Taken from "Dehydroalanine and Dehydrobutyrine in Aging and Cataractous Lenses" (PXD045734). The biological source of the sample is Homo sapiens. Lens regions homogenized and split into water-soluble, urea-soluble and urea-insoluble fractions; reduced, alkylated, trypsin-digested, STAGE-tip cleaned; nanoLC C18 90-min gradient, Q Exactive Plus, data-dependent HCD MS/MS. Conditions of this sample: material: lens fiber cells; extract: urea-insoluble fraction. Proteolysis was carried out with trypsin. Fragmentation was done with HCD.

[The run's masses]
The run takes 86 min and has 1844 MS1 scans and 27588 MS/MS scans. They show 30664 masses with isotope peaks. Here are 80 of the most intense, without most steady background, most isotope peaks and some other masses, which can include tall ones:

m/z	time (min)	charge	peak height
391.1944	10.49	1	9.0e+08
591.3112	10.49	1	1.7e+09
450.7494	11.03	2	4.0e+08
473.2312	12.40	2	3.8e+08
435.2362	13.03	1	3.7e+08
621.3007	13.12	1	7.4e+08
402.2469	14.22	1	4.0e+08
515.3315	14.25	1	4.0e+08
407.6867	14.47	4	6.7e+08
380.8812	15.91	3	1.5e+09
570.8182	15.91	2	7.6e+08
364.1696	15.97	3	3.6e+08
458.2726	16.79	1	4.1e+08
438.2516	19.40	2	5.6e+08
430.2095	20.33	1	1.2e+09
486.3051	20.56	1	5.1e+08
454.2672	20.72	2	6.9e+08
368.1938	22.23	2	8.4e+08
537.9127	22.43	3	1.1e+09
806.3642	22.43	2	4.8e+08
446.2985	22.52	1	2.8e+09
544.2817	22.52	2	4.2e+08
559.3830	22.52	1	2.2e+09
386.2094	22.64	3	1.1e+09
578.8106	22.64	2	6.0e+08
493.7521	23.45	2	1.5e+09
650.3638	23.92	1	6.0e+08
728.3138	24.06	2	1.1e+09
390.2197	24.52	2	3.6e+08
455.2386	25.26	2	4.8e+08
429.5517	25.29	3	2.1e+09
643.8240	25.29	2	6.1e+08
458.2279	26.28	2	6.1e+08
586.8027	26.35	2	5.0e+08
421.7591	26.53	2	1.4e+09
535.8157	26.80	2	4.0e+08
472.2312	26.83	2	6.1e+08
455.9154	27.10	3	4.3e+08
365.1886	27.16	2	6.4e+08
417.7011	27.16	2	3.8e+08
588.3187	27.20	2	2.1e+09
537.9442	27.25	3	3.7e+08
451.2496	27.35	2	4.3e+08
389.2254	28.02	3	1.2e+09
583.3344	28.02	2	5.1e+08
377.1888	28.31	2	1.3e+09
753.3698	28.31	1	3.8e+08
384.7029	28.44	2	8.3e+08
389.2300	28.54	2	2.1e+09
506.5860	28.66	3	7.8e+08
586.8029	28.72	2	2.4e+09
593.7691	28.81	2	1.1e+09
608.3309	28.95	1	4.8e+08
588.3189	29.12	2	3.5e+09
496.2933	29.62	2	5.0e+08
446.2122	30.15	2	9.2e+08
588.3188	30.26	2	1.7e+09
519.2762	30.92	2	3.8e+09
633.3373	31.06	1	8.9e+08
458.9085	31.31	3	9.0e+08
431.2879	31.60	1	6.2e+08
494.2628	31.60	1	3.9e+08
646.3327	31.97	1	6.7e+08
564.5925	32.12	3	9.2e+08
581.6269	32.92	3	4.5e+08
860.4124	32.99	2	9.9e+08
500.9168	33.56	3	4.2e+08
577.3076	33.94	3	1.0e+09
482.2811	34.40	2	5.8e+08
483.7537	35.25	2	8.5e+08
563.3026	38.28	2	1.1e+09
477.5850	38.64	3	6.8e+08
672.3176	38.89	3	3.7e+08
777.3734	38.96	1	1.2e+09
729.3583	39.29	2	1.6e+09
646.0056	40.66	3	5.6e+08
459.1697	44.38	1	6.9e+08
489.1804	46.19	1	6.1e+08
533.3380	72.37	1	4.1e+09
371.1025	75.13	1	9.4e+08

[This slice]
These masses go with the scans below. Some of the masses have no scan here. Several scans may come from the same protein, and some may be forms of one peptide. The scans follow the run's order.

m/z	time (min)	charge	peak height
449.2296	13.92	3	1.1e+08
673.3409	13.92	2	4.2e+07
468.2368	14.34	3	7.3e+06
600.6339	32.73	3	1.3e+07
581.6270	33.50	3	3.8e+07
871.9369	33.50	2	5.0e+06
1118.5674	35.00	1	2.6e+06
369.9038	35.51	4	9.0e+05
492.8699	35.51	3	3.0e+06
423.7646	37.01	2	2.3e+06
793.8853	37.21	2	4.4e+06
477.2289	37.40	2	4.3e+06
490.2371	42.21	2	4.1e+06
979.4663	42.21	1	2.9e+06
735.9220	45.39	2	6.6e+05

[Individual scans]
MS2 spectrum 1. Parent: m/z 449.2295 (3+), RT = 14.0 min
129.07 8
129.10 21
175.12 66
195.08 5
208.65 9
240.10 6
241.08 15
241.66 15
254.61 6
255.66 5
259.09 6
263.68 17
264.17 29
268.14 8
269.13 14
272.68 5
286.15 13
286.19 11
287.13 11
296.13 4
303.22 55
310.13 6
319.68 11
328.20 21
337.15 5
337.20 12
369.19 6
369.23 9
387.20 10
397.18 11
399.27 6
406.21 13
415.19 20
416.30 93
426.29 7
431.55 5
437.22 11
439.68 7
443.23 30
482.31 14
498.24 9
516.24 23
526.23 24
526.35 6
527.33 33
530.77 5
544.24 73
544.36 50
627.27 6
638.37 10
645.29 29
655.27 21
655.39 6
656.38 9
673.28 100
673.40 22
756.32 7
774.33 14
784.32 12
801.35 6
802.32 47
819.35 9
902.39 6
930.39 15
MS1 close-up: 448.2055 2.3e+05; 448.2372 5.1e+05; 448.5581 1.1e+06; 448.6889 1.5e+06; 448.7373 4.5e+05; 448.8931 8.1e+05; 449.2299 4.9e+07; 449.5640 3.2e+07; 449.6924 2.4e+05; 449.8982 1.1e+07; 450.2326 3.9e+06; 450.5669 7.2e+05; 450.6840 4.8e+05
Fragment matches:
175.12: y1
208.65: y3++
241.08: int(EE-H2O)
259.09: int(EE)
264.17: y4-NH3++
268.14: b2-H2O
269.13: b2-NH3
272.68: y4++
286.15: b2
286.19: y2-NH3
303.22: y2
328.20: y5-H2O++
337.15: b5++
337.20: y5++
387.20: a3
397.18: b3-H2O
399.27: y3-NH3
406.21: y9+++
415.19: b3
416.30: y3
443.23: precursor-H2O+++
516.24: a4
526.23: b4-H2O
526.35: y4-H2O
527.33: y4-NH3
530.77: y8++
544.24: b4
544.36: y4
645.29: a5
655.27: b5-H2O
655.39: y5-H2O
656.38: y5-NH3
673.28: b5
673.40: y5
774.33: a6
784.32: b6-H2O
802.32: b6
902.39: a7
930.39: b7
Candidate sequences:
* EREEEEQLKR (99%)
Source protein: Gap junction alpha-3 protein (GJA3, Q9Y6H8)

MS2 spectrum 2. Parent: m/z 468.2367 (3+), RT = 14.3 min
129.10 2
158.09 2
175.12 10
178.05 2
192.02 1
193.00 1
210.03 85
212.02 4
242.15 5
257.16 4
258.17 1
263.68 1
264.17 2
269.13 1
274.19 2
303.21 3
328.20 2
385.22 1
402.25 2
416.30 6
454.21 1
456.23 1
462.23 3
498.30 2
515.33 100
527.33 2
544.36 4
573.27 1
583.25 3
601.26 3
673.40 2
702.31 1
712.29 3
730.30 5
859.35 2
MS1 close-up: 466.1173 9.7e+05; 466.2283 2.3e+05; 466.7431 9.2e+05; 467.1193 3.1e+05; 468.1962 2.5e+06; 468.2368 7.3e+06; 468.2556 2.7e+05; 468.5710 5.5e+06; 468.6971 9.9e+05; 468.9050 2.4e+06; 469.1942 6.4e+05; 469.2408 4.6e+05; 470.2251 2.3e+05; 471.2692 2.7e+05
Fragment matches:
158.09: y1-NH3
175.12: y1
264.17: y4-NH3++
303.21: y2
328.20: y5-H2O++
416.30: y3
454.21: b3-H2O
462.23: precursor-H2O+++
527.33: y4-NH3
544.36: y4
573.27: a4
583.25: b4-H2O
601.26: b4
673.40: y5
702.31: a5
712.29: b5-H2O
730.30: b5
859.35: b6
Candidate sequences:
* (+57.02)-EREEEEQLKR (35%)
* ERE(+57.02)EEEQLKR (30%)
* other (35%)
Source protein: Gap junction alpha-3 protein (GJA3, Q9Y6H8), if the peptide is right

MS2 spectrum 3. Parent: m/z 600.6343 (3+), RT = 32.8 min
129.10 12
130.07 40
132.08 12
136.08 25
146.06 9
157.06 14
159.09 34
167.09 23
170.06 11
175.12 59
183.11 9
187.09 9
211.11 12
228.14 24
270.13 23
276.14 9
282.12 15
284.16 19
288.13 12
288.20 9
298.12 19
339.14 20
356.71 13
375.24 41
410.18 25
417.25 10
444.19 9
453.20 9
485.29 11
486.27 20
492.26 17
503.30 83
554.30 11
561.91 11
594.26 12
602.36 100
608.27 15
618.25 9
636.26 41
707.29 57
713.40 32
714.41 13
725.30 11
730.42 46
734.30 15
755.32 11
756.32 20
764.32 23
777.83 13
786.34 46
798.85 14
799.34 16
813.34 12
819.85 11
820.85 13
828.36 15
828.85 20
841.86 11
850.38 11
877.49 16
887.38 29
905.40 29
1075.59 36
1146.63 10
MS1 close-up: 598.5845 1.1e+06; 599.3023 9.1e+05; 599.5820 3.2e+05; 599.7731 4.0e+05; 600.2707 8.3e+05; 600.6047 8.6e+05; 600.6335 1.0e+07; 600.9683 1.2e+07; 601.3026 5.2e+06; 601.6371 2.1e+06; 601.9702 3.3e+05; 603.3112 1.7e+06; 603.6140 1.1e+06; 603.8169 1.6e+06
Fragment matches:
159.09: immonium W
175.12: y1
228.14: int(QV)
276.14: int(FQ)
282.12: int(SH(+57.02))
288.13: a2
288.20: y2
298.12: b2-H2O
339.14: int(GSH(+57.02))
356.71: y6-H2O++
375.24: y3
410.18: int(GSH(+57.02)A)
453.20: b8-H2O++
485.29: y4-H2O
486.27: y4-NH3
503.30: y4
602.36: y5
636.26: b5-H2O
707.29: b6-H2O
713.40: y6-NH3
725.30: b6
730.42: y6
877.49: y7
905.40: b8-H2O
1075.59: y9
1146.63: y10
Candidate sequences:
* EWGSH(+57.02)APTFQVQSIR (60%)
* (+57.02)-EWGSHAPTFQVQSIR (5%)
* other (35%)
Source protein: Beta-crystallin A4 (CRYBA4, P53673), if the peptide is right

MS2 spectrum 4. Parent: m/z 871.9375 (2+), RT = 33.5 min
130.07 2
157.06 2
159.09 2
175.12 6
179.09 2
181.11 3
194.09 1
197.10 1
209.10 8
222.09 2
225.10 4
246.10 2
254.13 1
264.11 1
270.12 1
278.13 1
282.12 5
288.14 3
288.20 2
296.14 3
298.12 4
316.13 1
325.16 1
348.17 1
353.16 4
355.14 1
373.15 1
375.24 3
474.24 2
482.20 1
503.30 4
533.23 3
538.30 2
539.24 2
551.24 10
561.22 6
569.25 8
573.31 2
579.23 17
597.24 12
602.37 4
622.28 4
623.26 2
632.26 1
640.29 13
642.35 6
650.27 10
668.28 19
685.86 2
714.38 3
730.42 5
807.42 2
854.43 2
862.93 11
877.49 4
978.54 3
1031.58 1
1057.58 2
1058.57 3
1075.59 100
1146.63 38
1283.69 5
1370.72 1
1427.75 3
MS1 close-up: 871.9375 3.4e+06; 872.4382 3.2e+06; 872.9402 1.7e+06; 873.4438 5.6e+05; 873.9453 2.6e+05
Fragment matches:
159.09: immonium W
175.12: y1
181.11: int(HA-CO)
197.10: int(SH-CO)
209.10: int(HA)
225.10: int(SH)
264.11: int(GSH-H2O)
278.13: int(SHA-H2O)
282.12: int(GSH)
288.14: a2
288.20: y2
296.14: int(SHA)
298.12: b2-H2O
316.13: b2
353.16: int(GSHA)
355.14: b3-H2O
373.15: b3
375.24: y3
474.24: int(PTFQ)
503.30: y4
538.30: y9++
569.25: a5
573.31: int(PTFQV)
579.23: b5-H2O
597.24: b5
602.37: y5
640.29: a6
642.35: y11++
650.27: b6-H2O
668.28: b6
685.86: y12++
714.38: y13++
730.42: y6
807.42: y14++
862.93: precursor-H2O++
877.49: y7
978.54: y8
1057.58: y9-H2O
1058.57: y9-NH3
1075.59: y9
1146.63: y10
1283.69: y11
1370.72: y12
1427.75: y13
Candidate sequences:
* EWGSHAPTFQVQSIR (99%)
Source protein: Beta-crystallin A4 (CRYBA4, P53673)

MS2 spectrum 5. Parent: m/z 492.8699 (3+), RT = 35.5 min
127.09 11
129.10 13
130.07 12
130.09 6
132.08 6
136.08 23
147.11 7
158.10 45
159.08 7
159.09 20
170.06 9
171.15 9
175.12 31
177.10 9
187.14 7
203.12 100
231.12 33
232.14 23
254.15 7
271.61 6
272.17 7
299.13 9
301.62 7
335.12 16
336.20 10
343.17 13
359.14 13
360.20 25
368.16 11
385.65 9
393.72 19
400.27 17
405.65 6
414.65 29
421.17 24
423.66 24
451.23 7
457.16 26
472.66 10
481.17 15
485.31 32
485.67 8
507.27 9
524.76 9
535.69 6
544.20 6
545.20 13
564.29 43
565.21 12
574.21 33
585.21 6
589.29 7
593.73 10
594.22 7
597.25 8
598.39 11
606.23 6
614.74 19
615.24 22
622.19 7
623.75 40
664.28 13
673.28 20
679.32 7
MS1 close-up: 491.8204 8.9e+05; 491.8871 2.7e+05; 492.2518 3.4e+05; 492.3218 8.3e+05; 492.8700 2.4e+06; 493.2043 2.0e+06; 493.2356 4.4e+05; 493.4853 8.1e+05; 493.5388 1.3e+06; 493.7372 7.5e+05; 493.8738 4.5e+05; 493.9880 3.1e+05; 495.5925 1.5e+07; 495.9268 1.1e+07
Fragment matches:
159.09: immonium W
175.12: y1
203.12: a2
231.12: b2
232.14: y2
343.17: y3-NH3
360.20: y3
414.65: y7-H2O++
423.66: y7++
472.66: y8-NH3++
481.17: y8++
507.27: y4
564.29: y5
565.21: y9-H2O++
574.21: y9++
614.74: y10-H2O++
615.24: y10-H2O++ isotope
623.75: y10++
664.28: y11-H2O++
673.28: y11++
679.32: y6
Candidate sequences:
* MVVWDEDGFQGR + a calcium ion in place of two protons (+37.947 Da) (site open) (90%)
Source protein: Beta-crystallin A4 (CRYBA4, P53673)

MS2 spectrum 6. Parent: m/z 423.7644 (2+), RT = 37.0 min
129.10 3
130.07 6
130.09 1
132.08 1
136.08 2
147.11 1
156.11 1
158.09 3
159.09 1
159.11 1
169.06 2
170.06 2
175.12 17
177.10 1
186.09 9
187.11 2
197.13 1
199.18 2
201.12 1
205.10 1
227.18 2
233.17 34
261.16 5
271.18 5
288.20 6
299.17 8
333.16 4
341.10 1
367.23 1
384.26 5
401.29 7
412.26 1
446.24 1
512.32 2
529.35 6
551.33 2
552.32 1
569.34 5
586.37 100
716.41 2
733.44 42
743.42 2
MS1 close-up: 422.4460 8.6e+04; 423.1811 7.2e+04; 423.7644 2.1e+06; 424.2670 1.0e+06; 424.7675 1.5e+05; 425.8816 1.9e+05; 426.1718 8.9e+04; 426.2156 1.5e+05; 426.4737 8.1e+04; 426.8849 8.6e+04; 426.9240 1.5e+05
Fragment matches:
158.09: y1-NH3
175.12: y1
177.10: int(FG-CO)
186.09: int(GQ)
199.18: int(LL-CO)
205.10: int(FG)
227.18: int(LL)
233.17: a2
261.16: b2
271.18: y2-NH3
288.20: y2
299.17: int(GQL)
333.16: int(FGQ)
384.26: y3-NH3
401.29: y3
412.26: int(GQLL)
446.24: b4
512.32: y4-NH3
529.35: y4
569.34: y5-NH3
586.37: y5
716.41: y6-NH3
733.44: y6
Candidate sequences:
* LFGQLLR (99%)
Source protein: Transmembrane protein 117 (TMEM117, Q9H0C3)

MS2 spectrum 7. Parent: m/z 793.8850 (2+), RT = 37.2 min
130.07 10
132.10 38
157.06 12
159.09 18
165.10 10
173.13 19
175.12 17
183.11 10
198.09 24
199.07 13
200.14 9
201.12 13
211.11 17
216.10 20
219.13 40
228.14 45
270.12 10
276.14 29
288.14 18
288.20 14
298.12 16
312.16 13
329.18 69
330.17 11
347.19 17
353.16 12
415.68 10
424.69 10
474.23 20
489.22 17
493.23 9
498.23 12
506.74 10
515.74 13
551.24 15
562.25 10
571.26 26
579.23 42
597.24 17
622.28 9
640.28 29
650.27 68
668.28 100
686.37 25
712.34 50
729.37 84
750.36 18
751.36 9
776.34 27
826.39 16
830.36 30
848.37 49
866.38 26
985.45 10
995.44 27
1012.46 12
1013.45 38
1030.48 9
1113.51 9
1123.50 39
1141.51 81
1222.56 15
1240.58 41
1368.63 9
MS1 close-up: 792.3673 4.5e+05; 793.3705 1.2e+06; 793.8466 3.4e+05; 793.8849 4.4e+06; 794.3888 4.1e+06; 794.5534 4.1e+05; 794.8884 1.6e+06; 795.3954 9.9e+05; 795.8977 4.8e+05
Compared with scan 4, the neutral mass is about 156.11 Da lighter. Shared peaks include scan 4's b5 and b6. Moved by the same mass, divided by the ion's charge: that scan's y2 to 132.10 (y1 here), y3 to 219.13 (y2 here), y4 to 347.19 (y3 here), y14++ to 729.37 (y13++ here).
Fragment matches:
132.10: y1
159.09: immonium W
198.09: int(QS-H2O)
200.14: int(QV-CO)
201.12: y2-H2O
216.10: int(QS)
219.13: y2
228.14: int(QV)
276.14: int(FQ)
288.14: a2
298.12: b2-H2O
329.18: y3-H2O
330.17: y3-NH3
347.19: y3
353.16: int(GSHA)
424.69: b8-H2O++
474.23: int(PTFQ)
498.23: b9-H2O++
562.25: b10-H2O++
571.26: b10++
579.23: b5-H2O
597.24: b5
640.28: a6
650.27: b6-H2O
668.28: b6
729.37: y13++
848.37: b8-H2O
866.38: b8
985.45: a9
995.44: b9-H2O
1013.45: b9
1113.51: a10
1123.50: b10-H2O
1141.51: b10
1222.56: b11-H2O
1240.58: b11
1368.63: b12
Candidate sequences:
* EWGSHAPTFQVQSI (99%)
Source protein: Beta-crystallin A4 (CRYBA4, P53673)

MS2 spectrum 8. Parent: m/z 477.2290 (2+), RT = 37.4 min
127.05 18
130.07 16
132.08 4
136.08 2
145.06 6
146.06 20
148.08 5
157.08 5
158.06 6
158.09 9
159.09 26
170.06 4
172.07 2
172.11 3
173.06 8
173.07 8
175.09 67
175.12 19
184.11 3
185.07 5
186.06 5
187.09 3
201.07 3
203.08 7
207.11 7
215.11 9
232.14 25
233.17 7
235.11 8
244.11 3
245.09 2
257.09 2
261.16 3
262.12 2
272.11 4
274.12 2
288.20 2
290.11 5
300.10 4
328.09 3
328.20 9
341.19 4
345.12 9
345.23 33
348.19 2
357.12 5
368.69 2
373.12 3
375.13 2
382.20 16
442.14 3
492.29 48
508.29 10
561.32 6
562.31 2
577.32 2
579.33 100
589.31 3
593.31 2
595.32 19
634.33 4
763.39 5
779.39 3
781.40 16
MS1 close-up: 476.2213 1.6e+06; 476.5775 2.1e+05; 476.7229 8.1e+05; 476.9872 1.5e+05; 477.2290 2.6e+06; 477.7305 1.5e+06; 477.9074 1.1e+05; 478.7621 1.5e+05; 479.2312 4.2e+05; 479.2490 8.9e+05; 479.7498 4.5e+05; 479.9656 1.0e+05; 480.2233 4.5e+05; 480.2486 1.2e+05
Fragment matches:
145.06: a2
158.09: y1-NH3
159.09: immonium W
173.06: b2
175.12: y1
207.11: int(SF-CO)
215.11: y2-NH3
232.14: y2
233.17: int(FL-CO)
235.11: int(SF)
261.16: int(FL)
262.12: int(W(+15.99)S-CO)
272.11: int(W(+15.99)S-H2O)
290.11: int(W(+15.99)S)
328.20: y3-NH3
345.23: y3
348.19: int(SFL)
357.12: b3-H2O
375.13: b3
382.20: y6-H2O++
492.29: y4
561.32: y5-H2O
579.33: y5
763.39: y6-H2O
781.40: y6
Candidate sequences:
* GDW(+15.99)SFLGR (90%)
Source protein: Gap junction alpha-3 protein (GJA3, Q9Y6H8)

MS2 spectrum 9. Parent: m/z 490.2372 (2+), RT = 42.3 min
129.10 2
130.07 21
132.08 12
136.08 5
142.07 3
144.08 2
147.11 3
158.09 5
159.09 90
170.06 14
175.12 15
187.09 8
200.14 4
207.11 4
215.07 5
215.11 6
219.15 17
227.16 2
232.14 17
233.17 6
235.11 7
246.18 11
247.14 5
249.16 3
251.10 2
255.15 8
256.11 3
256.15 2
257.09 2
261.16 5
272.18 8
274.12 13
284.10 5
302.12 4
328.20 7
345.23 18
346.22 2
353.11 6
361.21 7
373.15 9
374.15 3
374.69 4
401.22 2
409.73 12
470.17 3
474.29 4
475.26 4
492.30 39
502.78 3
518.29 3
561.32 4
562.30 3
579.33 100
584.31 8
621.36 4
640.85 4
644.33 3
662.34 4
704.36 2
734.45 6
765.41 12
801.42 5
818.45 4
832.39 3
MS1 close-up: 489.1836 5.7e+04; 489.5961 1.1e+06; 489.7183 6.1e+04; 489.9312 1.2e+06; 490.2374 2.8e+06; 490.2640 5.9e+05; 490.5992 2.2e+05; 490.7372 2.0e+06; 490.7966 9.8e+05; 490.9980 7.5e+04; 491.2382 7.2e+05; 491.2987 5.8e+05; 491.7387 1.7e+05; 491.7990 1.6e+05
Relative to scan 8, the neutral mass is about 26.02 Da heavier. The peaks in common include that scan's y1, y2, y3, y4 and y5.
Fragment matches:
158.09: y1-NH3
159.09: immonium W
175.12: y1
207.11: int(SF-CO)
215.07: b2
215.11: y2-NH3
232.14: y2
233.17: int(FL-CO)
235.11: int(SF)
256.11: int(WS-H2O)
261.16: int(FL)
274.12: int(WS)
302.12: int(DW)
328.20: y3-NH3
345.23: y3
373.15: a3
374.69: y6-NH3++
470.17: b4-H2O
492.30: y4
561.32: y5-H2O
562.30: y5-NH3
579.33: y5
765.41: y6
Candidate sequences:
* (+42.01)-GDWSFLGR (99%)
Source protein: Gap junction alpha-3 protein (GJA3, Q9Y6H8)
Probable co-eluting peptide: FVIFLDVK [z=2] - y1 147.11, y2 246.18, b2 247.14, y3 361.21, y4 474.29, y5 621.36, y6 734.45

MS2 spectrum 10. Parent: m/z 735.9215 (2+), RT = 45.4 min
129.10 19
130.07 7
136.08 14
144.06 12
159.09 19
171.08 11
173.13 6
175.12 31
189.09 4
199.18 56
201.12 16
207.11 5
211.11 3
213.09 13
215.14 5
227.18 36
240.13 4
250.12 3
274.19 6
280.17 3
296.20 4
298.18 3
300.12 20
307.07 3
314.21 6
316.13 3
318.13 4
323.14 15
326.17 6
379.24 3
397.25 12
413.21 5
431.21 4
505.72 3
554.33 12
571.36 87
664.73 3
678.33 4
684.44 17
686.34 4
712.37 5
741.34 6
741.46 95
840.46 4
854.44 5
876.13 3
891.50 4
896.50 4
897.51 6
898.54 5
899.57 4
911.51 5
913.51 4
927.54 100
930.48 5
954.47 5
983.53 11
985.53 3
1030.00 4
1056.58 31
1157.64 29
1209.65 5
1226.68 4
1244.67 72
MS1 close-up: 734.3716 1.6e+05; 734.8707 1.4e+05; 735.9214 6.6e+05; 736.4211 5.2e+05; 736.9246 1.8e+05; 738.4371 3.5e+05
Fragment matches:
159.09: immonium W
171.08: int(ST-H2O)
173.13: int(LS-CO)
175.12: y1
189.09: int(ST)
199.18: a2
201.12: int(LS)
227.18: b2
274.19: y2
280.17: int(LPS-H2O)
296.20: b3-H2O
298.18: int(LPS)
300.12: int(STE-H2O)
314.21: b3
318.13: int(STE)
397.25: b4-H2O
431.21: int(LSTE)
554.33: y5-NH3
571.36: y5
684.44: y6
712.37: b6-H2O
741.46: y7
927.54: y8
1056.58: y9
1157.64: y10
1244.67: y11
Candidate sequences:
* LLSTEWGLPSLVR (99%)
Source protein: PRELI domain containing protein 3A (PRELID3A, Q96N28)

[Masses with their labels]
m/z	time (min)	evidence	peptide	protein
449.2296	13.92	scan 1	EREEEEQLKR	GJA3
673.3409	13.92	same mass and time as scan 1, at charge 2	EREEEEQLKR	GJA3
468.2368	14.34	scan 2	(+57.02)-EREEEEQLKR (only a guess)	GJA3, if the peptide is right
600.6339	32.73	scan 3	EWGSH(+57.02)APTFQVQSIR (uncertain)	CRYBA4, if the peptide is right
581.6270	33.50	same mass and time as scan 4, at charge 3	EWGSHAPTFQVQSIR	CRYBA4
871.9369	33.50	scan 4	EWGSHAPTFQVQSIR	CRYBA4
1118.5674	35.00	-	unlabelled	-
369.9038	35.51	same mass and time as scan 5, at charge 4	MVVWDEDGFQGR and a calcium ion in place of two protons (+37.947 Da), position not fixed by the fragments	CRYBA4
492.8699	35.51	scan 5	MVVWDEDGFQGR with a calcium ion in place of two protons (+37.947 Da) (unlocalised)	CRYBA4
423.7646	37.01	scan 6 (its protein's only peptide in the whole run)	LFGQLLR	TMEM117 (rests on one peptide)
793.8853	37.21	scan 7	EWGSHAPTFQVQSI	CRYBA4
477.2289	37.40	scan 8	GDW(+15.99)SFLGR	GJA3
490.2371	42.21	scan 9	(+42.01)-GDWSFLGR	GJA3
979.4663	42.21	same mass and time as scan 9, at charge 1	(+42.01)-GDWSFLGR	GJA3
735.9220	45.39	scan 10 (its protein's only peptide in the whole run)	LLSTEWGLPSLVR	PRELID3A (rests on one peptide)

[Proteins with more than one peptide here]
- Scans 1, 8 and 9: 2 peptides of Gap junction alpha-3 protein (GJA3, Q9Y6H8). These scans cover residues 2-9 and 108-117 of its 435 residues. Scan 2 may belong here too.
- Scans 4, 5 and 7: 3 peptides of Beta-crystallin A4 (CRYBA4, P53673). These scans cover residues 14-25 and 178-192 of its 196 residues. Scan 3 may belong here too.